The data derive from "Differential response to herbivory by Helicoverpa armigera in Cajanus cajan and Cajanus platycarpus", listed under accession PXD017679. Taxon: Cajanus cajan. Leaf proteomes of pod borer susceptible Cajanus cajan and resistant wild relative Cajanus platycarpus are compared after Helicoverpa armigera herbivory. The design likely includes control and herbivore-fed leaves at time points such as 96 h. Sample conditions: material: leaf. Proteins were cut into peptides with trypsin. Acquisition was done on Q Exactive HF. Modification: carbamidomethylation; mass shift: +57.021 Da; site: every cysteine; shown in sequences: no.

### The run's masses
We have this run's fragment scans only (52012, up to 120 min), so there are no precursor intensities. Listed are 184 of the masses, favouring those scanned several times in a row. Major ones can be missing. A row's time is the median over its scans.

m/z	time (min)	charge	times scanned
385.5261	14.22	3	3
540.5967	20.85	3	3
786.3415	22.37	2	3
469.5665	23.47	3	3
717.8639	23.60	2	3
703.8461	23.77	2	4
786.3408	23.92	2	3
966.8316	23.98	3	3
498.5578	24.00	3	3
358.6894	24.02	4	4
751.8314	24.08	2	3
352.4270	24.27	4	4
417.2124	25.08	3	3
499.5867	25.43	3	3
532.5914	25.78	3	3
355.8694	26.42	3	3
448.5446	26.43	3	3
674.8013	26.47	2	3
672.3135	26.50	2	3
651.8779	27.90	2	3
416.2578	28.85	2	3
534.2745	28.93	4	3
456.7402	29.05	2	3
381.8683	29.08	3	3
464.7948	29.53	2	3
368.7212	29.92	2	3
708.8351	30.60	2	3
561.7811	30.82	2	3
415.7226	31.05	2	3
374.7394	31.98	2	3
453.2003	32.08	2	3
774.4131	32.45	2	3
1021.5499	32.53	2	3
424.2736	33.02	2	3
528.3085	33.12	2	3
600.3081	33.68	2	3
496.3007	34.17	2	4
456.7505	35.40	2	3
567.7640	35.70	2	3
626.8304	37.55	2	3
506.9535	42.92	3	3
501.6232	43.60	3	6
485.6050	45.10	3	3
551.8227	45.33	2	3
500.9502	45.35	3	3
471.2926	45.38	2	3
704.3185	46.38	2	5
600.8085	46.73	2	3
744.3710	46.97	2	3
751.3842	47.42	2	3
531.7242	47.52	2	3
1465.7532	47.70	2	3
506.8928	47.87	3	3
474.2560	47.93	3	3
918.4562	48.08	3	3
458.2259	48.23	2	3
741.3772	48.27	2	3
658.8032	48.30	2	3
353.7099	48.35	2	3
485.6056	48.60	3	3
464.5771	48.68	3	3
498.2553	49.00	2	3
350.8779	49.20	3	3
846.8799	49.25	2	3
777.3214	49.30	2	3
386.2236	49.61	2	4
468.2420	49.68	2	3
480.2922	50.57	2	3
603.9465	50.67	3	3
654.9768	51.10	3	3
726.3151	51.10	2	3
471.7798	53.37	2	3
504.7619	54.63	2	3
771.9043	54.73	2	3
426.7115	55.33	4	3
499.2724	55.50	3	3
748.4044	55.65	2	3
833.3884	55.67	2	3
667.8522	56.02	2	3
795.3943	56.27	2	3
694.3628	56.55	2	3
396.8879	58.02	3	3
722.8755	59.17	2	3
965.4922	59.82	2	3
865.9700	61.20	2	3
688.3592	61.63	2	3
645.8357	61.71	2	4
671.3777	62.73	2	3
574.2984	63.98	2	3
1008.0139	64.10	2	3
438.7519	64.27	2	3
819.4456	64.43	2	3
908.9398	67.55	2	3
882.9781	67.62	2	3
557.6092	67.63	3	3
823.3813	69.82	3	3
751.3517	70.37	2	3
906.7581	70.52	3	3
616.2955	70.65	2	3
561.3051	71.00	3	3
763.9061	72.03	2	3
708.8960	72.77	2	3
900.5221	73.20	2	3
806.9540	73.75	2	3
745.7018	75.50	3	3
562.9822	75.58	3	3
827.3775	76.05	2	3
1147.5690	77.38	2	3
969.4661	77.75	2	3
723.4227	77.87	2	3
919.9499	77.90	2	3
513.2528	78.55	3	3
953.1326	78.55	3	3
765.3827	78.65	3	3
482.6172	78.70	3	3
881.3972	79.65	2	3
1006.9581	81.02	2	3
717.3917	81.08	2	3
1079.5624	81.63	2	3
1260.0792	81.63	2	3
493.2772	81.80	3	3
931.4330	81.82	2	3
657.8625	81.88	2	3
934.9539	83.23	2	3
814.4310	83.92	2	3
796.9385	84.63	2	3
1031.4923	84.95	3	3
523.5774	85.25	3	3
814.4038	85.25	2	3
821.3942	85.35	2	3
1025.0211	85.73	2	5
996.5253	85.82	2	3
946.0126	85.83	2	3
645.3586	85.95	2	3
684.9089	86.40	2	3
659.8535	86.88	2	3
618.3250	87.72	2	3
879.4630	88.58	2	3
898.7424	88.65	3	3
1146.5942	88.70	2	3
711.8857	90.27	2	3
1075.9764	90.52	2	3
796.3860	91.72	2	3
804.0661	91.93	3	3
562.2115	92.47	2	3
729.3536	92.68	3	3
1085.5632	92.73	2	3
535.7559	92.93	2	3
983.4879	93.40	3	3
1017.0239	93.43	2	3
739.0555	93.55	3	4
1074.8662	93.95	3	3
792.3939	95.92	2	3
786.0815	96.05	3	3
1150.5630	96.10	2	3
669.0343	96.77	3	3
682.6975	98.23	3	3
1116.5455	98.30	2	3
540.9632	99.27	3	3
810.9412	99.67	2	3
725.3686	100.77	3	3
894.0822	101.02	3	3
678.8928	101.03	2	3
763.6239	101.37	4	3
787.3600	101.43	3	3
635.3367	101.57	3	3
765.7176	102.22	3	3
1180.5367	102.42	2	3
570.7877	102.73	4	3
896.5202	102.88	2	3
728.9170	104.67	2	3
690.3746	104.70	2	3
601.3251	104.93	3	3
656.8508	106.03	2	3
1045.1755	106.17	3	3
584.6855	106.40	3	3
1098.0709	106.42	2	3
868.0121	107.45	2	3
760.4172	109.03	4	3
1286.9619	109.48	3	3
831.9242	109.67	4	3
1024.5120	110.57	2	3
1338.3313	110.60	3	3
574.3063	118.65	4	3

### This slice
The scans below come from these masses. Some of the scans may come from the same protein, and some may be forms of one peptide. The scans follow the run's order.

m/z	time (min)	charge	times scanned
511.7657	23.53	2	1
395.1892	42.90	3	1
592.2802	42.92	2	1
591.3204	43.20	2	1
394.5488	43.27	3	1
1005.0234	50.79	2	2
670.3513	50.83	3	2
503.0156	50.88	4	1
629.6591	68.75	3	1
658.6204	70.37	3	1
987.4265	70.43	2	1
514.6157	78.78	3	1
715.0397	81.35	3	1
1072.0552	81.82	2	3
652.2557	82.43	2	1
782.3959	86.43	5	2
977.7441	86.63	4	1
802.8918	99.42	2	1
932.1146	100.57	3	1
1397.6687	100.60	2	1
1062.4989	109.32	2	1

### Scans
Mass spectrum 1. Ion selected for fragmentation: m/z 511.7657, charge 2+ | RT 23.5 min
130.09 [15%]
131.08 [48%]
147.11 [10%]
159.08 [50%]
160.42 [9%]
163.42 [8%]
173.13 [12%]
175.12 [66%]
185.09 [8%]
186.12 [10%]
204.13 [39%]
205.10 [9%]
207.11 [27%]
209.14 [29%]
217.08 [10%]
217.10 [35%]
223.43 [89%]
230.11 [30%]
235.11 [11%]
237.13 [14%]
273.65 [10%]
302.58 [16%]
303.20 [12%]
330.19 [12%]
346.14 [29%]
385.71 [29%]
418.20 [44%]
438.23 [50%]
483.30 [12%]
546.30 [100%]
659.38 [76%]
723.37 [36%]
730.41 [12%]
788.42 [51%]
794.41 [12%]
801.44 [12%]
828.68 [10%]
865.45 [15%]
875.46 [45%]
Ranking: {"FSEIVSAGGR": 0.95}
Source protein: NAD-dependent epimerase/dehydratase domain-containing protein (KK1_006846, A0A151U4L8)
Interpreted peaks: 131.08 internal SA-CO, 159.08 internal SA, 175.12 y1, 207.11 a2, 217.08 internal SE, 217.10 b2-H2O, 235.11 b2, 273.65 y6++, 330.19 y7++, 346.14 b3-H2O, 385.71 y8-H2O++, 438.23 y9++, 546.30 y6, 659.38 y7, 788.42 y8, 875.46 y9

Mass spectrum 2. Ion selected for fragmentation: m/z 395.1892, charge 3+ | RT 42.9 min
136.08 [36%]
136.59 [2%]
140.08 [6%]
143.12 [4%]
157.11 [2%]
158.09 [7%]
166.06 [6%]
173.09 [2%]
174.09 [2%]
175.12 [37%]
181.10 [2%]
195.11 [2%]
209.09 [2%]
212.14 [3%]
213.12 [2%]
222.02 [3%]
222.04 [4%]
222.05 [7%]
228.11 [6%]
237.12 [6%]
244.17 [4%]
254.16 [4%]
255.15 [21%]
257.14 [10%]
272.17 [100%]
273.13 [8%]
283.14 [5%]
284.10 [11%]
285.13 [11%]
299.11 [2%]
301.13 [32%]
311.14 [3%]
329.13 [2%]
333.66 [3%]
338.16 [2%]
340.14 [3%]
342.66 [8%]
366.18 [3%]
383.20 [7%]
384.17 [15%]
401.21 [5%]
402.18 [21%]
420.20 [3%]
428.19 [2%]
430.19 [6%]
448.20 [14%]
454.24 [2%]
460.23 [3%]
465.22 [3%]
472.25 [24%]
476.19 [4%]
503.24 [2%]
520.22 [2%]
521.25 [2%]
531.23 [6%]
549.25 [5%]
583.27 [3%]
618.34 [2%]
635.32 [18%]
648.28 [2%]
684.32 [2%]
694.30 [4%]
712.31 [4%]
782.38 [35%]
Ranking: {"TYHFYAEPR": 0.99}
Source protein: NAD-dependent epimerase/dehydratase domain-containing protein (KK1_006846, A0A151U4L8)
Interpreted peaks: 136.08 Y immonium, 136.59 y2++, 157.11 y1-H2O, 158.09 y1-NH3, 175.12 y1, 228.11 y4-NH3++, 237.12 a2, 254.16 y2-H2O, 255.15 y2-NH3, 257.14 internal HF-CO, 272.17 y2, 273.13 internal YH-CO, 283.14 internal FY-CO, 285.13 internal HF, 301.13 internal YH, 311.14 internal FY, 383.20 y3-H2O, 384.17 b3-H2O, 401.21 y3, 402.18 b3, 448.20 internal YHF, 454.24 y4-H2O, 460.23 y7++, 472.25 y4, 521.25 a4, 531.23 b4-H2O, 549.25 b4, 635.32 y5, 684.32 a5, 694.30 b5-H2O, 712.31 b5, 782.38 y6

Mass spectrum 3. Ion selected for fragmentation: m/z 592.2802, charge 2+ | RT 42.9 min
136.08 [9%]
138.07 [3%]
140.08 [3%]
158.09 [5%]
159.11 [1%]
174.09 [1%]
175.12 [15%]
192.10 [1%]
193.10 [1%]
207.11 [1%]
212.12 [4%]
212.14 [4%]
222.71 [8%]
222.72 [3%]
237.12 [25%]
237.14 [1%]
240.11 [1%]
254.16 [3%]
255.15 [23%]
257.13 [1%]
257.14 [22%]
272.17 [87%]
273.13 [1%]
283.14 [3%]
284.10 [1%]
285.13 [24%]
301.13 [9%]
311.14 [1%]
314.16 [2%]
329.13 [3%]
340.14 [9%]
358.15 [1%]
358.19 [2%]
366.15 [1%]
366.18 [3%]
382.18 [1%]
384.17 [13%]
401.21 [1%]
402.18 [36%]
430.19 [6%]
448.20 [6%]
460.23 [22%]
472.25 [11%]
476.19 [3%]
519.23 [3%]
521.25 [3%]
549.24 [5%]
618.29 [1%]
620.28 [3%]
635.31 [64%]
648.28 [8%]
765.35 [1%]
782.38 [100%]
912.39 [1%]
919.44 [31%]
The same neutral mass as scan 2, at another charge and at about the same time. Recurring here: that scan's b4, y1, y2, y3, y4, y5, y6 and y7++.
Ranking: {"TYHFYAEPR": 0.99}
Source protein: NAD-dependent epimerase/dehydratase domain-containing protein (KK1_006846, A0A151U4L8)
Interpreted peaks: 136.08 Y immonium, 158.09 y1-NH3, 175.12 y1, 237.12 a2, 254.16 y2-H2O, 255.15 y2-NH3, 257.14 internal HF-CO, 272.17 y2, 273.13 internal YH-CO, 283.14 internal FY-CO, 285.13 internal HF, 301.13 internal YH, 311.14 internal FY, 382.18 internal FYA, 384.17 b3-H2O, 401.21 y3, 402.18 b3, 448.20 internal YHF, 460.23 y7++, 472.25 y4, 519.23 internal HFYA, 521.25 a4, 549.24 b4, 618.29 y5-NH3, 635.31 y5, 765.35 y6-NH3, 782.38 y6, 912.39 b7, 919.44 y7

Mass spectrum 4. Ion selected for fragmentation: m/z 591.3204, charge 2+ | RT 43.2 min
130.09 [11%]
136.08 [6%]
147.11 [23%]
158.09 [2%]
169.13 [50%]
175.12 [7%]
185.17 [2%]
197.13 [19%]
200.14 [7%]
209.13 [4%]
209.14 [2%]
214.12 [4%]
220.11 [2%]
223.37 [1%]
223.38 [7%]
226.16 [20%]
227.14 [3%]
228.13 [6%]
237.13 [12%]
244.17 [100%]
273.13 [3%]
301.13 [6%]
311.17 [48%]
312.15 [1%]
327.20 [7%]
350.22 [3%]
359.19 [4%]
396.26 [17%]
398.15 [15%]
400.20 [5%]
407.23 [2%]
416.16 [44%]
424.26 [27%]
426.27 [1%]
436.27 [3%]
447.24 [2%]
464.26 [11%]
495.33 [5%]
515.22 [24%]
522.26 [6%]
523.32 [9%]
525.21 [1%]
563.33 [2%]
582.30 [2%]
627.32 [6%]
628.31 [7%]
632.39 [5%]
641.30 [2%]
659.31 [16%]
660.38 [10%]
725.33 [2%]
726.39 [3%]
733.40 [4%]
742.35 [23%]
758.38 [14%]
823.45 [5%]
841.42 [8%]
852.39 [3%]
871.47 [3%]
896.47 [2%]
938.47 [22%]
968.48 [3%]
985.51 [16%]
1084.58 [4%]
Ranking: {"PVNIVHYDPK": 0.99}
Source protein: NAD-dependent epimerase/dehydratase domain-containing protein (KK1_006846, A0A151U4L8)
Interpreted peaks: 130.09 y1-NH3, 136.08 Y immonium, 147.11 y1, 169.13 a2, 197.13 b2, 200.14 internal NI-CO, 209.14 internal VH-CO, 214.12 internal VN, 226.16 y2-H2O, 227.14 y2-NH3, 228.13 internal NI, 237.13 internal VH, 244.17 y2, 273.13 internal HY-CO, 301.13 internal HY, 311.17 b3, 327.20 internal VNI, 350.22 internal IVH, 359.19 y3, 396.26 a4, 400.20 internal VHY, 407.23 b4-NH3, 416.16 internal HYD, 424.26 b4, 426.27 internal VNIV, 464.26 internal NIVH, 495.33 a5, 515.22 internal VHYD, 522.26 y4, 523.32 b5, 632.39 a6, 641.30 y5-H2O, 659.31 y5, 660.38 b6, 758.38 y6, 823.45 b7, 871.47 y7, 938.47 b8, 968.48 y8-NH3, 985.51 y8, 1084.58 y9

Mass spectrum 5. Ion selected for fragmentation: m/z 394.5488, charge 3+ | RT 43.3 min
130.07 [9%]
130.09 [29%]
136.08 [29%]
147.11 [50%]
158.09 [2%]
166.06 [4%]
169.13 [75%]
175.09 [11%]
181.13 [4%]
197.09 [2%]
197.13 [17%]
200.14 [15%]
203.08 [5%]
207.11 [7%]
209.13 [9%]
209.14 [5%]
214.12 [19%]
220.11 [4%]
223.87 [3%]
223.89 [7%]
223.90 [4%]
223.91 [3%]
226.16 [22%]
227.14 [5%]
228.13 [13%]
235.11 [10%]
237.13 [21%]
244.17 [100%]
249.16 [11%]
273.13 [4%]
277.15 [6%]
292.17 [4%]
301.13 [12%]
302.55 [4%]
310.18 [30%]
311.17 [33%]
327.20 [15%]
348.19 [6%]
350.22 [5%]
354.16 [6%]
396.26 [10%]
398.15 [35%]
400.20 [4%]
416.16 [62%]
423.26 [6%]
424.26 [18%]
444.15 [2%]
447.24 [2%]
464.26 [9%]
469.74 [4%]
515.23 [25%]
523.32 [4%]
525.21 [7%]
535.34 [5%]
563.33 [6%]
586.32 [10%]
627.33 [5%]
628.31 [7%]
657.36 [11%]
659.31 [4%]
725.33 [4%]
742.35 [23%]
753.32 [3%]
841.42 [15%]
Same neutral mass as scan 4, at another charge and at about the same time. Recurring here: that scan's b2, b3, b4, b5, y1, y2 and y5.
Ranking: {"PVNIVHYDPK": 0.99}
Source protein: NAD-dependent epimerase/dehydratase domain-containing protein (KK1_006846, A0A151U4L8)
Interpreted peaks: 130.09 y1-NH3, 136.08 Y immonium, 147.11 y1, 169.13 a2, 197.13 b2, 200.14 internal NI-CO, 209.14 internal VH-CO, 214.12 internal VN, 226.16 y2-H2O, 227.14 y2-NH3, 228.13 internal NI, 237.13 internal VH, 244.17 y2, 273.13 internal HY-CO, 301.13 internal HY, 311.17 b3, 327.20 internal VNI, 350.22 internal IVH, 396.26 a4, 400.20 internal VHY, 416.16 internal HYD, 424.26 b4, 464.26 internal NIVH, 469.74 b8++, 515.23 internal VHYD, 523.32 b5, 659.31 y5

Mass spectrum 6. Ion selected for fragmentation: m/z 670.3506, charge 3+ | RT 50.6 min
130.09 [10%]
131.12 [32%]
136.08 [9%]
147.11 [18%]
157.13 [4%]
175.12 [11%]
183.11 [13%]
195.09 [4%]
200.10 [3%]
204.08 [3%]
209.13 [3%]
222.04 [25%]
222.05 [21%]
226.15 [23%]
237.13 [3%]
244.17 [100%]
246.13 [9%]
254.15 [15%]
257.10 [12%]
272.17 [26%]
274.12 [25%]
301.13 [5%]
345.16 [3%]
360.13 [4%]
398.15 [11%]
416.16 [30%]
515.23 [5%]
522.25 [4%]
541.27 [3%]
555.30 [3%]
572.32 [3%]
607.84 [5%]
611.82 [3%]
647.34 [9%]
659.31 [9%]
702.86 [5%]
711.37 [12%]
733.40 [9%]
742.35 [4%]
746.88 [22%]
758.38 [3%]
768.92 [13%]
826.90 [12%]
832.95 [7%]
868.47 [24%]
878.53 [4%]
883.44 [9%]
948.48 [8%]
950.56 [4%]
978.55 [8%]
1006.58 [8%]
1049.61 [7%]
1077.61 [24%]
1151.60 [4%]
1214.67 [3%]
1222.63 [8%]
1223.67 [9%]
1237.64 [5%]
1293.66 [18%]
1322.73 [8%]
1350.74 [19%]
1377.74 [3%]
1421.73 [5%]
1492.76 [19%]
Relative to scan 4, this peptide measures about 827.40 Da heavier. The peaks in common include scan 4's y1, y2, y4, y5 and y6. Moved by the same mass: scan 4's b5 to 1350.74 (b13 here).
Ranking: {"LCAQAAGRPVNIVHYDPK": 0.99}
Source protein: NAD-dependent epimerase/dehydratase domain-containing protein (KK1_006846, A0A151U4L8)
Interpreted peaks: 130.09 y1-NH3, 136.08 Y immonium, 147.11 y1, 200.10 internal AAG, 226.15 y2-H2O, 244.17 y2, 246.13 a2, 274.12 b2, 345.16 b3, 360.13 internal CAQ, 416.16 internal HYD, 515.23 internal VHYD, 522.25 y4, 659.31 y5, 733.40 y13++, 758.38 y6, 768.92 y14++, 832.95 y15++, 868.47 y16++, 883.44 b16++, 948.48 y17++, 1322.73 a13, 1350.74 b13, 1377.74 y12-NH3

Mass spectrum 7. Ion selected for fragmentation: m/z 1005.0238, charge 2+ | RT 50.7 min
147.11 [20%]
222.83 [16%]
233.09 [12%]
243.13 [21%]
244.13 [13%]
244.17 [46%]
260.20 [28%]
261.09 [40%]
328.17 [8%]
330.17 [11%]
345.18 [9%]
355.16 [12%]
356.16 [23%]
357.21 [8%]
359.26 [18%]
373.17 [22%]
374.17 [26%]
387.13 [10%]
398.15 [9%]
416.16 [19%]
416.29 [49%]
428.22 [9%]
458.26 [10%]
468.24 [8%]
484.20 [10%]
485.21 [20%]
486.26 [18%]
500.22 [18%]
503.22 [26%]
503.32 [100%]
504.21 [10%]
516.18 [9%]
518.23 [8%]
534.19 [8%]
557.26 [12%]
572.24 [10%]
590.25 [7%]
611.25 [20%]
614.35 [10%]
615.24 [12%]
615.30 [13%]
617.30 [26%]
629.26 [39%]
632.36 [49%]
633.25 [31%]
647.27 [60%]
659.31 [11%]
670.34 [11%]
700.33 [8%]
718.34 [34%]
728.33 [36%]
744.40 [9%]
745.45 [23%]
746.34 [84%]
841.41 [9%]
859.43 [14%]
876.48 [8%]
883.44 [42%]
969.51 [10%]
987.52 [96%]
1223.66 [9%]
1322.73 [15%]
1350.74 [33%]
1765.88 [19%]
The same neutral mass as scan 6, in a different charge state and at about the same time. Shared peaks include that scan's b13, b16++, y1, y2 and y5.
Ranking: {"LCAQAAGRPVNIVHYDPK": 0.90}
Source protein: NAD-dependent epimerase/dehydratase domain-containing protein (KK1_006846, A0A151U4L8)
Interpreted peaks: 147.11 y1, 244.17 y2, 615.30 b6, 659.31 y5, 744.40 b14++, 883.44 b16++, 1322.73 a13, 1350.74 b13, 1765.88 b16

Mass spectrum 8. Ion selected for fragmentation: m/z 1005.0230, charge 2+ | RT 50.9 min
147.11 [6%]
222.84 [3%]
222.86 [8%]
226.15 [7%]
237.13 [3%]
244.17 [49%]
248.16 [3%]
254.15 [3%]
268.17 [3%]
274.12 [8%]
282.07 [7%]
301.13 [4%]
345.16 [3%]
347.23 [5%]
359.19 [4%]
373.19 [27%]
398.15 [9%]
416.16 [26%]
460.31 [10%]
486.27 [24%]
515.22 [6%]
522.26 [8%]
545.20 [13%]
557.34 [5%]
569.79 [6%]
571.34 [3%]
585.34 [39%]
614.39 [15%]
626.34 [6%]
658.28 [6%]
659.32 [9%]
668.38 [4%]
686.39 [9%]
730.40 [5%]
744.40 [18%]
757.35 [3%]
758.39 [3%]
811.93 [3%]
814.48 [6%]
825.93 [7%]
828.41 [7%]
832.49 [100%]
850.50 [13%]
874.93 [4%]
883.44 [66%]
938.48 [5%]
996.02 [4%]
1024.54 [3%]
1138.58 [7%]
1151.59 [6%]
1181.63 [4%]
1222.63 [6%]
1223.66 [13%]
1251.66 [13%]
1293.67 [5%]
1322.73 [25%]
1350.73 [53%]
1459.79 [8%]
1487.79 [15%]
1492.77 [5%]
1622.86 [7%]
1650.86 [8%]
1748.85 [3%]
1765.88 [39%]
The same neutral mass as scan 6, at another charge and at about the same time. The peaks in common include scan 6's b3, b13, b16++, y1, y2, y4, y5 and y6.
Ranking: {"LCAQAAGRPVNIVHYDPK": 0.99}
Source protein: NAD-dependent epimerase/dehydratase domain-containing protein (KK1_006846, A0A151U4L8)
Interpreted peaks: 147.11 y1, 226.15 y2-H2O, 237.13 internal VH, 244.17 y2, 274.12 b2, 301.13 internal HY, 345.16 b3, 359.19 y3, 416.16 internal HYD, 515.22 internal VHYD, 522.26 y4, 569.79 b11++, 626.34 b12++, 659.32 y5, 744.40 b14++, 758.39 y6, 825.93 b15++, 828.41 b8, 874.93 b16-NH3++, 883.44 b16++, 996.02 prec-H2O++, 1024.54 b10, 1138.58 b11, 1181.63 y10, 1223.66 a12, 1251.66 b12, 1322.73 a13, 1350.73 b13, 1459.79 a14, 1487.79 b14, 1622.86 a15, 1650.86 b15, 1748.85 b16-NH3, 1765.88 b16

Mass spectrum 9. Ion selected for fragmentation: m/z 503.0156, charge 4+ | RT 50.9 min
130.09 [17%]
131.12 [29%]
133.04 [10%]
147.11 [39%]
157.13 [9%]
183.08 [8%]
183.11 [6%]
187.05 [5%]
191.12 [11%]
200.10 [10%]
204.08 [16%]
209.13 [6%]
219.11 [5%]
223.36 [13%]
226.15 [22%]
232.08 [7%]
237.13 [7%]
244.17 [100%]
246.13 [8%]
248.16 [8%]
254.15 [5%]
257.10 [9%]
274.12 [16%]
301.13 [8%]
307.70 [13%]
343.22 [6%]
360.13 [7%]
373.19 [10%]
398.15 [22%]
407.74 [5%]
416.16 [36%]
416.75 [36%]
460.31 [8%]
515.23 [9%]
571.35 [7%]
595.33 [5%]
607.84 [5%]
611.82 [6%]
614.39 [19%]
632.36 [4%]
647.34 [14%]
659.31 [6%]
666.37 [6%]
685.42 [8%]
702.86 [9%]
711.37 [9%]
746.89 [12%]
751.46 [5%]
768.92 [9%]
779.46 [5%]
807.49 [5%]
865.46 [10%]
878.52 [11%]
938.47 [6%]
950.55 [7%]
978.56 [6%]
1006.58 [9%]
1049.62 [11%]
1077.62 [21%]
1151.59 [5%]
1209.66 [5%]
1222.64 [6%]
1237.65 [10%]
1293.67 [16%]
The same neutral mass as scan 7, at another charge and at about the same time. Shared peaks include that scan's y1, y2 and y5.
Ranking: {"LCAQAAGRPVNIVHYDPK": 0.90}
Source protein: NAD-dependent epimerase/dehydratase domain-containing protein (KK1_006846, A0A151U4L8)
Interpreted peaks: 130.09 y1-NH3, 133.04 C(cam) immonium, 147.11 y1, 200.10 internal AAG, 226.15 y2-H2O, 244.17 y2, 246.13 a2, 274.12 b2, 360.13 internal CAQ, 416.16 internal HYD, 515.23 internal VHYD, 659.31 y5, 768.92 y14++

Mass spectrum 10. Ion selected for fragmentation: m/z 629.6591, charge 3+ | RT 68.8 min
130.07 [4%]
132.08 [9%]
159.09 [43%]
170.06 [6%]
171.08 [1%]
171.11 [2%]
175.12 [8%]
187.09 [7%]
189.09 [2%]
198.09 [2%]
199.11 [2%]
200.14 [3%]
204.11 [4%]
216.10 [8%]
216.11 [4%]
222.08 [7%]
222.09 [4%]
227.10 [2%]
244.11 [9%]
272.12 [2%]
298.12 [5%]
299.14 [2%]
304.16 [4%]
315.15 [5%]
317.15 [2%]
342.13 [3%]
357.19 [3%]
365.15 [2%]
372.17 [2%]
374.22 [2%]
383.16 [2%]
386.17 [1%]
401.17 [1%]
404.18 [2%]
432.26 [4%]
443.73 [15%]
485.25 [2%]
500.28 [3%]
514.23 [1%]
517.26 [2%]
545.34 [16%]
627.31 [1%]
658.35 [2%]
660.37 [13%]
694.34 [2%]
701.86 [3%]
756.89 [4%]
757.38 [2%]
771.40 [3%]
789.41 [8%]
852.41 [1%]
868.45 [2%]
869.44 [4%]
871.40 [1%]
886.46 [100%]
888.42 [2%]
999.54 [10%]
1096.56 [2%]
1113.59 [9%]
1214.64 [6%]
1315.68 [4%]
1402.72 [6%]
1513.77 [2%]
Ranking: {"LGWQSTTNLPEDLKER": 0.99}
Source protein: NAD-dependent epimerase/dehydratase domain-containing protein (KK1_006846, A0A151U4L8)
Interpreted peaks: 159.09 W immonium, 171.08 internal ST-H2O, 171.11 b2, 175.12 y1, 189.09 internal ST, 198.09 internal QS-H2O, 199.11 internal PE-CO, 216.10 internal QS, 216.11 internal GW-CO, 227.10 internal PE, 244.11 internal GW, 299.14 internal QST-H2O, 304.16 y2, 315.15 internal WQ, 317.15 internal QST, 342.13 internal PED, 357.19 b3, 372.17 internal GWQ, 404.18 internal STTN, 432.26 y3, 443.73 y7++, 485.25 b4, 500.28 y8++, 545.34 y4, 658.35 y11++, 660.37 y5, 701.86 y12++, 756.89 y13-H2O++, 757.38 y13-NH3++, 771.40 y6-H2O, 789.41 y6, 868.45 y7-H2O, 869.44 y7-NH3, 871.40 b8-NH3, 886.46 y7, 888.42 b8, 999.54 y8, 1096.56 y9-NH3, 1113.59 y9, 1214.64 y10, 1315.68 y11, 1402.72 y12

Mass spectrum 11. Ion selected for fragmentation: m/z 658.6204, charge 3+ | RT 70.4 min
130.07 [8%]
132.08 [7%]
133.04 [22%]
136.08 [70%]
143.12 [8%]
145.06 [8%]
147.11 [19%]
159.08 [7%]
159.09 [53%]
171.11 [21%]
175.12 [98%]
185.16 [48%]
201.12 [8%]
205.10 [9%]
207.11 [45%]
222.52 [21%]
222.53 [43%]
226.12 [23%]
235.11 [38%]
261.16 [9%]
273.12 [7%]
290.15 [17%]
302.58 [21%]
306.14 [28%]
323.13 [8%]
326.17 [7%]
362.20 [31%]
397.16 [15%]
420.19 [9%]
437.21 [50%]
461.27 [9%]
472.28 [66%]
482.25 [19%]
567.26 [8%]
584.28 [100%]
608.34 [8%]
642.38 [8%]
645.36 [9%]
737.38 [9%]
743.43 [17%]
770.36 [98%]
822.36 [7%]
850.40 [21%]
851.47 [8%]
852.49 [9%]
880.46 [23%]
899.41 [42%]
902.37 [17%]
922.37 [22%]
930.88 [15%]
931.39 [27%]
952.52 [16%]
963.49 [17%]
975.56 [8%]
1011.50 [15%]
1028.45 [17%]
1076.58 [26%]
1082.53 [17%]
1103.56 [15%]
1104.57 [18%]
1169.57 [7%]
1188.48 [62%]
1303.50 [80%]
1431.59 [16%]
Ranking: {"IGSGNNKDCEEWFFDR": 0.99}
Source protein: NAD-dependent epimerase/dehydratase domain-containing protein (KK1_006846, A0A151U4L8)
Interpreted peaks: 133.04 C(cam) immonium, 143.12 a2, 145.06 internal GS, 159.09 W immonium, 171.11 b2, 175.12 y1, 273.12 y2-NH3, 290.15 y2, 420.19 y3-NH3, 437.21 y3, 567.26 y4-NH3, 584.28 y4, 770.36 y5, 899.41 y6, 902.37 y14++, 922.37 y15-NH3++, 930.88 y15++, 931.39 y15++ 13C, 1028.45 y7, 1188.48 y8, 1303.50 y9, 1431.59 y10

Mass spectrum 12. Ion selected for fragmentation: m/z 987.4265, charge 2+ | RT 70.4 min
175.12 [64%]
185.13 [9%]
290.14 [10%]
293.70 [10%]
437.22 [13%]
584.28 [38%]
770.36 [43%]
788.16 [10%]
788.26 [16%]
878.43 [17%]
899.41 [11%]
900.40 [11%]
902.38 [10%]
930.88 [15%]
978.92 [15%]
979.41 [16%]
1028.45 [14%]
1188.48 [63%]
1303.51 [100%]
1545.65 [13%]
The same neutral mass as scan 11, at another charge and at about the same time. The peaks in common include scan 11's y4, y5, y6, y7, y8, y9, y14++ and y15++.
Ranking: {"IGSGNNKDCEEWFFDR": 0.99}
Source protein: NAD-dependent epimerase/dehydratase domain-containing protein (KK1_006846, A0A151U4L8)
Interpreted peaks: 175.12 y1, 290.14 y2, 437.22 y3, 584.28 y4, 770.36 y5, 899.41 y6, 900.40 y6 13C, 902.38 y14++, 930.88 y15++, 978.92 prec-NH3++, 1028.45 y7, 1188.48 y8, 1303.51 y9, 1545.65 y11

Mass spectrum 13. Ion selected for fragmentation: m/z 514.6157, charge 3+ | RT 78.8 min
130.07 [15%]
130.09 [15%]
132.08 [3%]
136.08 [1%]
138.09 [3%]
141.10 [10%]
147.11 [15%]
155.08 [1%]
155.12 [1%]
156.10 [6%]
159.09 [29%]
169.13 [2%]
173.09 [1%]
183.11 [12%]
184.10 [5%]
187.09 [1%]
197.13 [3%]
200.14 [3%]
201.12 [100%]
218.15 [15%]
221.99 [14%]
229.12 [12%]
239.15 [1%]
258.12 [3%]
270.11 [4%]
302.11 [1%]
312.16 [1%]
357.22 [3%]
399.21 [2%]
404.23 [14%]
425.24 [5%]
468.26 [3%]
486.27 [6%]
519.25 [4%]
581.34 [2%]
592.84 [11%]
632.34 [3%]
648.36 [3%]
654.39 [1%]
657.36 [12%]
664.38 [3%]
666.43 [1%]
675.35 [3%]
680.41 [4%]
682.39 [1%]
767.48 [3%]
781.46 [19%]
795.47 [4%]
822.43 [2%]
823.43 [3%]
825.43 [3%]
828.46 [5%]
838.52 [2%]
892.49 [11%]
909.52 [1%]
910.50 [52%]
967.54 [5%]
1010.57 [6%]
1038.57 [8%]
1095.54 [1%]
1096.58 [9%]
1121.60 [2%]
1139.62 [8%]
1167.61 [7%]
Ranking: {"DLETVRPVIDWAK": 0.99}
Source protein: NAD-dependent epimerase/dehydratase domain-containing protein (KK1_006846, A0A151U4L8)
Interpreted peaks: 130.09 y1-NH3, 147.11 y1, 159.09 W immonium, 169.13 internal PV-CO, 197.13 internal PV, 200.14 y2-H2O, 201.12 a2, 218.15 y2, 229.12 b2, 258.12 internal WA, 302.11 internal DW, 357.22 internal TVR, 404.23 y3, 425.24 internal PVID, 486.27 internal ETVR, 519.25 y4, 592.84 y10++, 632.34 y5, 648.36 y11-H2O++, 657.36 y11++, 828.46 y7, 892.49 b8-H2O, 910.50 b8, 967.54 y8-NH3

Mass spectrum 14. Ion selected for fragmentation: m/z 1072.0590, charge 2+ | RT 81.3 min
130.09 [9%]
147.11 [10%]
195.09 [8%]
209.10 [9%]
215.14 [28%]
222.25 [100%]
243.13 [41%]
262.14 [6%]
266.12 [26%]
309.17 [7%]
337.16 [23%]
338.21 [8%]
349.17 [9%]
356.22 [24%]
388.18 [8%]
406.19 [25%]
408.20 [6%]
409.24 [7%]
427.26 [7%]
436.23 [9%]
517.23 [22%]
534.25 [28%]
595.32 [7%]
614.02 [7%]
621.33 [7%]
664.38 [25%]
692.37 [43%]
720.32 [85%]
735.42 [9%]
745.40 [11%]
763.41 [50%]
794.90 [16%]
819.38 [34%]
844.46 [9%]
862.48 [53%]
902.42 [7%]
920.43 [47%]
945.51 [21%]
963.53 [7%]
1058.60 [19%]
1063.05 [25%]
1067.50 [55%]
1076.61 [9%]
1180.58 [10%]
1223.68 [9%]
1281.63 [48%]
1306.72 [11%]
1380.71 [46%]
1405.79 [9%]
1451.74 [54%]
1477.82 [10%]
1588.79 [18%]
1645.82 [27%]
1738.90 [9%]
Ranking: {"ELLAAGHAVTIFTVGEQGSDK": 0.99}
Source protein: NAD-dependent epimerase/dehydratase domain-containing protein (KK1_006846, A0A151U4L8)
Interpreted peaks: 130.09 y1-NH3, 147.11 y1, 195.09 internal GH, 209.10 internal HA, 215.14 a2, 243.13 b2, 262.14 y2, 266.12 internal AGH, 337.16 internal AAGH, 338.21 b3-H2O, 349.17 y3, 356.22 b3, 388.18 y4-H2O, 406.19 y4, 409.24 b4-H2O, 427.26 b4, 517.23 y5-NH3, 534.25 y5, 664.38 a7, 692.37 b7, 720.32 y7, 735.42 a8, 745.40 b8-H2O, 763.41 b8, 794.90 y15++, 819.38 y8, 844.46 b9-H2O, 862.48 b9, 902.42 y9-H2O, 920.43 y9, 945.51 b10-H2O, 963.53 b10, 1058.60 b11-H2O, 1063.05 prec-H2O++, 1067.50 y10, 1076.61 b11, 1180.58 y11, 1223.68 b12, 1281.63 y12, 1306.72 b13-H2O, 1380.71 y13, 1405.79 b14-H2O, 1451.74 y14, 1588.79 y15, 1645.82 y16

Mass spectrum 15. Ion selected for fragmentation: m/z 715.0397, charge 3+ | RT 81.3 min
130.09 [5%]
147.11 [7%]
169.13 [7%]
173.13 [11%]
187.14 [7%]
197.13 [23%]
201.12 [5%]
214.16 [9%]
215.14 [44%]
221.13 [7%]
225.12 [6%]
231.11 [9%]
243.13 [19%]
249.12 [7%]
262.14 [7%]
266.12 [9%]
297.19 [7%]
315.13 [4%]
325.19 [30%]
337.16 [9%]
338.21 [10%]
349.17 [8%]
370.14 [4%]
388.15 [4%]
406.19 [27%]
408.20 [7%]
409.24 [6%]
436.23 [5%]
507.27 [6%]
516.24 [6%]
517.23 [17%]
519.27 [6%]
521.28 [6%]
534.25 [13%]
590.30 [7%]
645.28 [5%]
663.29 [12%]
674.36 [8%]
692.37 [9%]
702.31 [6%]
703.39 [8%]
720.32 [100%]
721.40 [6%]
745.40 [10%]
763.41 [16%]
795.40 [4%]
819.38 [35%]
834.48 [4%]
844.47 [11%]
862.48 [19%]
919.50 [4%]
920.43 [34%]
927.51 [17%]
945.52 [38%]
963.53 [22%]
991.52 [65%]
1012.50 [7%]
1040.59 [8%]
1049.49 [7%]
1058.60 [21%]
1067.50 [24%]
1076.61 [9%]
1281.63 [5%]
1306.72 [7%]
The same neutral mass as scan 14, in a different charge state and at about the same time. Recurring here: scan 14's y3, y4, y5, y7, y8, y9, y10 and y12.
Ranking: {"ELLAAGHAVTIFTVGEQGSDK": 0.99}
Source protein: NAD-dependent epimerase/dehydratase domain-containing protein (KK1_006846, A0A151U4L8)
Interpreted peaks: 130.09 y1-NH3, 147.11 y1, 173.13 internal VT-CO, 201.12 internal VT, 215.14 a2, 221.13 internal FT-CO, 225.12 b2-H2O, 231.11 internal FT-H2O, 243.13 b2, 249.12 internal FT, 262.14 y2, 266.12 internal AGH, 315.13 internal GEQ, 337.16 internal AAGH, 338.21 b3-H2O, 349.17 y3, 388.15 internal QGSD, 406.19 y4, 409.24 b4-H2O, 516.24 y5-H2O, 517.23 y5-NH3, 534.25 y5, 645.28 y6-H2O, 663.29 y6, 674.36 b7-H2O, 692.37 b7, 702.31 y7-H2O, 720.32 y7, 745.40 b8-H2O, 763.41 b8, 819.38 y8, 834.48 a9, 844.47 b9-H2O, 862.48 b9, 920.43 y9, 945.52 b10-H2O, 963.53 b10, 1049.49 y10-H2O, 1058.60 b11-H2O, 1067.50 y10, 1076.61 b11, 1281.63 y12, 1306.72 b13-H2O

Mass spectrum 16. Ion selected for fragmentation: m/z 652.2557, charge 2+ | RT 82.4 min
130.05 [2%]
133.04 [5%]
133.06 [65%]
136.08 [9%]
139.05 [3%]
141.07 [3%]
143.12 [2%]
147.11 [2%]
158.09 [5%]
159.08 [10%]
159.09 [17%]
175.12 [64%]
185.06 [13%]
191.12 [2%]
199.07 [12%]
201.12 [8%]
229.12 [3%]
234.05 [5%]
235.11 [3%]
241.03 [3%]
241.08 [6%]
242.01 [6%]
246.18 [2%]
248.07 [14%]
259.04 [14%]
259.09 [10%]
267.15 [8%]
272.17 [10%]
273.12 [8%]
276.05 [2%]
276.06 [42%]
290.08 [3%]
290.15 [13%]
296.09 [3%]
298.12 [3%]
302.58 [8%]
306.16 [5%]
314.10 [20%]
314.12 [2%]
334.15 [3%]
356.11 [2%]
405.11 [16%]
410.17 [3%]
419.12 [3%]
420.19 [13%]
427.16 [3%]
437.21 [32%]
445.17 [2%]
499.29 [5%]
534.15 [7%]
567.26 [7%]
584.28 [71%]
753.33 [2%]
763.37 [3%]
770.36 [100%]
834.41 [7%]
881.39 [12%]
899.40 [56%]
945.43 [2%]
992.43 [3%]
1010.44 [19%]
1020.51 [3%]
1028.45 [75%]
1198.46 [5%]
Relative to scan 12, this peptide measures about 670.34 Da lighter. Recurring here: that scan's y1, y2, y3, y4, y5, y6 and y7.
Ranking: {"DCEEWFFDR": 0.99}
Source protein: NAD-dependent epimerase/dehydratase domain-containing protein (KK1_006846, A0A151U4L8)
Interpreted peaks: 133.04 C(cam) immonium, 158.09 y1-NH3, 159.09 W immonium, 175.12 y1, 241.08 internal EE-H2O, 248.07 a2, 259.09 internal EE, 273.12 y2-NH3, 276.06 b2, 290.08 internal CE, 290.15 y2, 306.16 internal WF-CO, 334.15 internal WF, 405.11 b3, 410.17 internal FFD, 419.12 internal CEE, 420.19 y3-NH3, 427.16 internal EEW-H2O, 437.21 y3, 445.17 internal EEW, 534.15 b4, 567.26 y4-NH3, 584.28 y4, 753.33 y5-NH3, 770.36 y5, 881.39 y6-H2O, 899.40 y6, 1010.44 y7-H2O, 1028.45 y7

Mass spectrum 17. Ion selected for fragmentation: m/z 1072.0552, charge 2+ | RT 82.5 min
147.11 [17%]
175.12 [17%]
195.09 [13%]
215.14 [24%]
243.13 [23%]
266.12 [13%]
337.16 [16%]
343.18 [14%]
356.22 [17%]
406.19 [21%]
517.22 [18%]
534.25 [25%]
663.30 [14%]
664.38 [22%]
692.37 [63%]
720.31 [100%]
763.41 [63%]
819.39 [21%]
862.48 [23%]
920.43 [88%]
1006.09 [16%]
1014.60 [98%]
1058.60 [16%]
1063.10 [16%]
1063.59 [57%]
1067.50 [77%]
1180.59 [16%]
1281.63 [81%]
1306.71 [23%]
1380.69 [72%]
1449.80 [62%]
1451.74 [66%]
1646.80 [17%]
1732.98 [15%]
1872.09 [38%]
The same neutral mass as scan 15, in a different charge state. Recurring here: that scan's y4, y5, y6, y7, y8, y9, y10 and y12.
Ranking: {"ELLAAGHAVTIFTVGEQGSDK": 0.99}
Source protein: NAD-dependent epimerase/dehydratase domain-containing protein (KK1_006846, A0A151U4L8)
Interpreted peaks: 147.11 y1, 195.09 internal GH, 215.14 a2, 243.13 b2, 266.12 internal AGH, 337.16 internal AAGH, 356.22 b3, 406.19 y4, 517.22 y5-NH3, 534.25 y5, 663.30 y6, 664.38 a7, 692.37 b7, 720.31 y7, 763.41 b8, 819.39 y8, 862.48 b9, 920.43 y9, 1058.60 b11-H2O, 1067.50 y10, 1180.59 y11, 1281.63 y12, 1306.71 b13-H2O, 1380.69 y13, 1451.74 y14

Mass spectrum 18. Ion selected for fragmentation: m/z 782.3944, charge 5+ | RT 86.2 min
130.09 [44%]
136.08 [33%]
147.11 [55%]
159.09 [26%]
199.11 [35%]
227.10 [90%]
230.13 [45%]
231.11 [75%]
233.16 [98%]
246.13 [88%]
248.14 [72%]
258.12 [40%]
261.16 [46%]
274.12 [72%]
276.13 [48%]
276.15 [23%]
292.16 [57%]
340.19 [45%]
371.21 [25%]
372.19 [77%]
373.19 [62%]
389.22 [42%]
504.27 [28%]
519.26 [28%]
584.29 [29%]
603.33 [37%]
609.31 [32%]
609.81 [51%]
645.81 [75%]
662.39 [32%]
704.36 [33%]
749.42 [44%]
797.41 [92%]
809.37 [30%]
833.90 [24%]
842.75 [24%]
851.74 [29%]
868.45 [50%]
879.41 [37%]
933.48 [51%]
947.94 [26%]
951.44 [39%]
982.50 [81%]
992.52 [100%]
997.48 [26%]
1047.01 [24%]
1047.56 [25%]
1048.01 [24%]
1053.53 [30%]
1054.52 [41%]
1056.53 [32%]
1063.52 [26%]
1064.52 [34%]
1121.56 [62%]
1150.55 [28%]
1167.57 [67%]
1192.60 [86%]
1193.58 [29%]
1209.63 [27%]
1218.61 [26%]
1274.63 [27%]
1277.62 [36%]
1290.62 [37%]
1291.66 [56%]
Ranking: unidentified

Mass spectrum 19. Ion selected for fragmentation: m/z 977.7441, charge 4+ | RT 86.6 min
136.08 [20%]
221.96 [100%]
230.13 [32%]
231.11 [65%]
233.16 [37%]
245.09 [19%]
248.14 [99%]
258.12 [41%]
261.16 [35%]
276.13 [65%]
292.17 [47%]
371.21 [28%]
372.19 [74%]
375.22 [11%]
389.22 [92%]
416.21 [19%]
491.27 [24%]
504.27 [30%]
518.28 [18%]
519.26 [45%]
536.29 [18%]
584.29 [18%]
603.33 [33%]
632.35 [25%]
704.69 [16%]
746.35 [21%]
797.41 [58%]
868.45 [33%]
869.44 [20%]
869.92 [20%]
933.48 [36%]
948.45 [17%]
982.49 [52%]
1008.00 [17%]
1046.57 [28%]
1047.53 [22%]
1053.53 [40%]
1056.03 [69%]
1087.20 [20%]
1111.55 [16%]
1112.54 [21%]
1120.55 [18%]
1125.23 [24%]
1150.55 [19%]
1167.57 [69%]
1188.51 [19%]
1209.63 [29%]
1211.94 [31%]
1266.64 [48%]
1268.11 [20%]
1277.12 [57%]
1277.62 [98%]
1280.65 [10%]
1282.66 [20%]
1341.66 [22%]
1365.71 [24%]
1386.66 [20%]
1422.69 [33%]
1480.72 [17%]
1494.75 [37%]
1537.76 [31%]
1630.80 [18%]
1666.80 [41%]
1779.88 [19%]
Ranking: {"QFLFISSAGIYKPTDEPPHVE(me)GDVVNANAGHVEVEK": 0.50, "QFLFISSAGIYKPTDEPPHVEGD(me)VVNANAGHVEVEK": 0.15, "QFLFISSAGIYKPTDE(me)PPHVEGDVVNANAGHVEVEK": 0.05}
Localization is not certain.
Source protein: NAD-dependent epimerase/dehydratase domain-containing protein (KK1_006846, A0A151U4L8), if the peptide is right
Interpreted peaks (best match): 136.08 Y immonium, 233.16 internal FL-CO, 248.14 a2, 258.12 b2-H2O, 261.16 internal FL, 276.13 b2, 292.17 internal YK, 371.21 b3-H2O, 372.19 b3-NH3, 375.22 y3, 389.22 b3, 504.27 y4, 518.28 b4-H2O, 519.26 b4-NH3, 536.29 b4, 584.29 y11++, 603.33 y5, 632.35 b5-NH3, 797.41 y7, 868.45 y8, 933.48 b9-H2O, 982.49 y9, 1046.57 b10-H2O, 1053.53 y10, 1056.03 y20++, 1087.20 y31+++, 1111.55 y21-H2O++, 1120.55 y21++, 1150.55 y11-NH3, 1167.57 y11, 1209.63 b11-H2O, 1266.64 y12, 1268.11 y24-H2O++, 1277.12 y24++, 1277.62 y24++ 13C, 1365.71 y13, 1422.69 y26++, 1537.76 y15, 1779.88 y17

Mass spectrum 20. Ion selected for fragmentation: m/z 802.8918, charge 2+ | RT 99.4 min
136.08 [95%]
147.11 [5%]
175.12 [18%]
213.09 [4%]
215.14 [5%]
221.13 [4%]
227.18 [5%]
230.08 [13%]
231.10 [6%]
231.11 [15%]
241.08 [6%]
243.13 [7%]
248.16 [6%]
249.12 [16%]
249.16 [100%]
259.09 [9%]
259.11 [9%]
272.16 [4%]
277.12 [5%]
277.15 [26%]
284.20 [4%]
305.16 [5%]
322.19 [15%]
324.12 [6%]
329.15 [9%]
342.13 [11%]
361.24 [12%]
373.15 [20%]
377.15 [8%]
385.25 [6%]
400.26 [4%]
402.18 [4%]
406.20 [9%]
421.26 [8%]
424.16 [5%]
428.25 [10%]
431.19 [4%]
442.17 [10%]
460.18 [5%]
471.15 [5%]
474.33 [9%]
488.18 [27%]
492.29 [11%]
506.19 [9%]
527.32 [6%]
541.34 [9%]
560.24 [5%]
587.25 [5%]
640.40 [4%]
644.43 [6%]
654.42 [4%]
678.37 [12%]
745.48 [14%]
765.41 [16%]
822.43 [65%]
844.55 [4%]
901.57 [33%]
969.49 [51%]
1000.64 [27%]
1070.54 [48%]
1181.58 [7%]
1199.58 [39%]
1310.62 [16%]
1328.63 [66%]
Ranking: {"YIEETFGSWAVFR": 0.99}
Source protein: NAD-dependent epimerase/dehydratase domain-containing protein (KK1_006846, A0A151U4L8)
Interpreted peaks: 136.08 Y immonium, 175.12 y1, 213.09 internal ET-H2O, 215.14 internal IE-CO, 221.13 internal TF-CO, 231.10 internal ET, 231.11 internal TF-H2O, 241.08 internal EE-H2O, 243.13 internal IE, 249.12 internal TF, 249.16 a2, 259.09 internal EE, 277.15 b2, 305.16 y2-NH3, 322.19 y2, 402.18 internal GSWA, 406.20 b3, 421.26 y3, 492.29 y4, 678.37 y5, 765.41 y6, 822.43 y7, 969.49 y8, 1070.54 y9, 1181.58 y10-H2O, 1199.58 y10, 1310.62 y11-H2O, 1328.63 y11

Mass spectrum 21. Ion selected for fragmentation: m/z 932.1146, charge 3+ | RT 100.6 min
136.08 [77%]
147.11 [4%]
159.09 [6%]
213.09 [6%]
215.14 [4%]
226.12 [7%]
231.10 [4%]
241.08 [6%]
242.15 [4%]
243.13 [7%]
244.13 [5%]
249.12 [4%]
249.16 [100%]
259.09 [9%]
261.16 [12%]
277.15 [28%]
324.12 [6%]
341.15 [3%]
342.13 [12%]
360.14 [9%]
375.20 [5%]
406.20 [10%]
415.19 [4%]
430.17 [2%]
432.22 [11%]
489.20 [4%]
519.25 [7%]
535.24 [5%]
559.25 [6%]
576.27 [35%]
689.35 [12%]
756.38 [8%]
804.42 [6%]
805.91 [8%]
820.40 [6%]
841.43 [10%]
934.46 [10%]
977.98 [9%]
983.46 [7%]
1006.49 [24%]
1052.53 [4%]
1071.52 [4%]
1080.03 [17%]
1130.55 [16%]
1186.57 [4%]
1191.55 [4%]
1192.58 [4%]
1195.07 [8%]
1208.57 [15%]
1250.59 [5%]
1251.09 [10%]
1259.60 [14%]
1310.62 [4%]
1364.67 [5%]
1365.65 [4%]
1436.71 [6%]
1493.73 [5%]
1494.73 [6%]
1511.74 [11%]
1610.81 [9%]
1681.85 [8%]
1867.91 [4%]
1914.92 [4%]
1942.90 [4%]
Compared with scan 20, this peptide measures about 1189.55 Da heavier. The peaks in common include that scan's b2 and b3. Moved by the same mass: scan 20's y1 to 1364.67 (y12 here), y2 to 1511.74 (y13 here), y3 to 1610.81 (y14 here), y4 to 1681.85 (y15 here), y5 to 1867.91 (y16 here).
Ranking: {"YIEETFGSWAVFRPQYMIGSGNNK": 0.99}
Source protein: NAD-dependent epimerase/dehydratase domain-containing protein (KK1_006846, A0A151U4L8)
Interpreted peaks: 136.08 Y immonium, 147.11 y1, 159.09 W immonium, 213.09 internal ET-H2O, 215.14 internal IE-CO, 226.12 internal PQ, 231.10 internal ET, 241.08 internal EE-H2O, 243.13 internal IE, 244.13 y2-NH3, 249.12 internal TF, 249.16 a2, 259.09 internal EE, 261.16 y2, 277.15 b2, 342.13 internal EET-H2O, 360.14 internal EET, 375.20 y3, 406.20 b3, 415.19 y4-NH3, 432.22 y4, 519.25 y5, 535.24 b4, 559.25 y6-NH3, 576.27 y6, 689.35 y7, 756.38 y13++, 805.91 y14++, 820.40 y8, 841.43 y15++, 934.46 y16++, 977.98 y17++, 983.46 y9, 1006.49 y18++, 1071.52 y19-NH3++, 1080.03 y19++, 1130.55 y20++, 1186.57 y21-NH3++, 1191.55 y11-NH3, 1195.07 y21++, 1208.57 y11, 1250.59 y22-H2O++, 1251.09 y22-NH3++, 1259.60 y22++, 1364.67 y12, 1493.73 y13-H2O, 1494.73 y13-NH3, 1511.74 y13, 1610.81 y14, 1681.85 y15, 1867.91 y16

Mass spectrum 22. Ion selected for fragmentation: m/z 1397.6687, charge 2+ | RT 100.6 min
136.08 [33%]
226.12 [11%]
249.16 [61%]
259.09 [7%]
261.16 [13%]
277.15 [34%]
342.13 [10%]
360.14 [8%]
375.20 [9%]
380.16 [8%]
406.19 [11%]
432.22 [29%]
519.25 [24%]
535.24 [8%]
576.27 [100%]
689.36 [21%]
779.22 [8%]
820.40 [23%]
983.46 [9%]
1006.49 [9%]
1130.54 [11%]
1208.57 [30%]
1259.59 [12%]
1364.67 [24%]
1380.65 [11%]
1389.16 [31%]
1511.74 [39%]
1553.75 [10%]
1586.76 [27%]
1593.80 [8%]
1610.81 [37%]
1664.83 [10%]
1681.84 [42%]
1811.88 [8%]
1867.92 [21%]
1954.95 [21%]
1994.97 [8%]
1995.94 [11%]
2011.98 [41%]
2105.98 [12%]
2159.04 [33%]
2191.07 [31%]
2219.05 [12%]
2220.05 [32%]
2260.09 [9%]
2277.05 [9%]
The same neutral mass as scan 21, in a different charge state and at about the same time. Recurring here: scan 21's y12, y13, y14, y15, y16, y18++, y20++ and y22++.
Ranking: {"YIEETFGSWAVFRPQYMIGSGNNK": 0.99}
Source protein: NAD-dependent epimerase/dehydratase domain-containing protein (KK1_006846, A0A151U4L8)
Interpreted peaks: 136.08 Y immonium, 226.12 internal PQ, 249.16 a2, 259.09 internal EE, 261.16 y2, 277.15 b2, 342.13 internal EET-H2O, 360.14 internal EET, 375.20 y3, 406.19 b3, 432.22 y4, 519.25 y5, 535.24 b4, 576.27 y6, 689.36 y7, 820.40 y8, 983.46 y9, 1006.49 y18++, 1130.54 y20++, 1208.57 y11, 1259.59 y22++, 1364.67 y12, 1389.16 prec-NH3++, 1511.74 y13, 1586.76 b13, 1610.81 y14, 1664.83 y15-NH3, 1681.84 y15, 1811.88 b15, 1867.92 y16, 1954.95 y17, 2011.98 y18, 2105.98 b17, 2159.04 y19, 2191.07 a18, 2219.05 b18, 2260.09 y20

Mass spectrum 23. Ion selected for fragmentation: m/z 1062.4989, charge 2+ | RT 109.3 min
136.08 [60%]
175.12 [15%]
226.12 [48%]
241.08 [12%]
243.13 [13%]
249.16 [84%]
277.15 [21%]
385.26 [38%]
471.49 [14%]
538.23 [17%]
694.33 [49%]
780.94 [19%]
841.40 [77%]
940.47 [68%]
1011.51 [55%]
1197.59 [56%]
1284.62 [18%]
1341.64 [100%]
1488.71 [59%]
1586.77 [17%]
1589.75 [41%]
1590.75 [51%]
Against scan 20, the neutral mass is about 519.21 Da heavier. Recurring here: scan 20's b2. Moved by the same mass: that scan's y1 to 694.33 (y5 here), y2 to 841.40 (y6 here), y3 to 940.47 (y7 here), y4 to 1011.51 (y8 here), y5 to 1197.59 (y9 here).
Ranking: {"YIEETFGSWAVFRPQYM": 0.99}
Source protein: NAD-dependent epimerase/dehydratase domain-containing protein (KK1_006846, A0A151U4L8)
Interpreted peaks: 136.08 Y immonium, 226.12 internal PQ, 243.13 internal IE, 249.16 a2, 277.15 b2, 538.23 y4, 694.33 y5, 841.40 y6, 940.47 y7, 1011.51 y8, 1197.59 y9, 1284.62 y10, 1341.64 y11, 1488.71 y12, 1586.77 b13, 1589.75 y13, 1590.75 y13 13C

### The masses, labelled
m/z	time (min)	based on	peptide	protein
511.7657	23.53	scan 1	FSEIVSAGGR	NAD-dependent epimerase/dehydratase domain-containing protein (A0A151U4L8)
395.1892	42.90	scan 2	TYHFYAEPR	NAD-dependent epimerase/dehydratase domain-containing protein (A0A151U4L8)
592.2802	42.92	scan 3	TYHFYAEPR	NAD-dependent epimerase/dehydratase domain-containing protein (A0A151U4L8)
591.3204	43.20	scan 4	PVNIVHYDPK	NAD-dependent epimerase/dehydratase domain-containing protein (A0A151U4L8)
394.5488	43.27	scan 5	PVNIVHYDPK	NAD-dependent epimerase/dehydratase domain-containing protein (A0A151U4L8)
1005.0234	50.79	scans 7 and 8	LCAQAAGRPVNIVHYDPK	NAD-dependent epimerase/dehydratase domain-containing protein (A0A151U4L8)
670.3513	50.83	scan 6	LCAQAAGRPVNIVHYDPK	NAD-dependent epimerase/dehydratase domain-containing protein (A0A151U4L8)
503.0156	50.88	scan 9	LCAQAAGRPVNIVHYDPK	NAD-dependent epimerase/dehydratase domain-containing protein (A0A151U4L8)
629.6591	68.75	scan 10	LGWQSTTNLPEDLKER	NAD-dependent epimerase/dehydratase domain-containing protein (A0A151U4L8)
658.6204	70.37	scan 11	IGSGNNKDCEEWFFDR	NAD-dependent epimerase/dehydratase domain-containing protein (A0A151U4L8)
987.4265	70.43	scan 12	IGSGNNKDCEEWFFDR	NAD-dependent epimerase/dehydratase domain-containing protein (A0A151U4L8)
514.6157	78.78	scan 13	DLETVRPVIDWAK	NAD-dependent epimerase/dehydratase domain-containing protein (A0A151U4L8)
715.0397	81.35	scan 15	ELLAAGHAVTIFTVGEQGSDK	NAD-dependent epimerase/dehydratase domain-containing protein (A0A151U4L8)
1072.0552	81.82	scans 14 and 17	ELLAAGHAVTIFTVGEQGSDK	NAD-dependent epimerase/dehydratase domain-containing protein (A0A151U4L8)
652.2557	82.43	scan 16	DCEEWFFDR	NAD-dependent epimerase/dehydratase domain-containing protein (A0A151U4L8)
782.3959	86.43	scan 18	unknown	-
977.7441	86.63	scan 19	QFLFISSAGIYKPTDEPPHVE(me)GDVVNANAGHVEVEK (uncertain)	NAD-dependent epimerase/dehydratase domain-containing protein (A0A151U4L8), if the peptide is right
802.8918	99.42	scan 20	YIEETFGSWAVFR	NAD-dependent epimerase/dehydratase domain-containing protein (A0A151U4L8)
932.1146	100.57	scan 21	YIEETFGSWAVFRPQYMIGSGNNK	NAD-dependent epimerase/dehydratase domain-containing protein (A0A151U4L8)
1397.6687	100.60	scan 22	YIEETFGSWAVFRPQYMIGSGNNK	NAD-dependent epimerase/dehydratase domain-containing protein (A0A151U4L8)
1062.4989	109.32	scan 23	YIEETFGSWAVFRPQYM	NAD-dependent epimerase/dehydratase domain-containing protein (A0A151U4L8)

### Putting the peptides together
- Scans 1, 2, 3, 4, 5, 6, 7, 8, 9, 10, 11, 12, 13, 14, 15, 16, 17, 20, 21, 22 and 23: 12 peptides of NAD-dependent epimerase/dehydratase domain-containing protein (KK1_006846, A0A151U4L8). These scans cover residues 99-119, 128-137, 165-177, 219-251, 311-328, 342-350 and 356-371 of its 403 residues. Scan 19 may belong here too.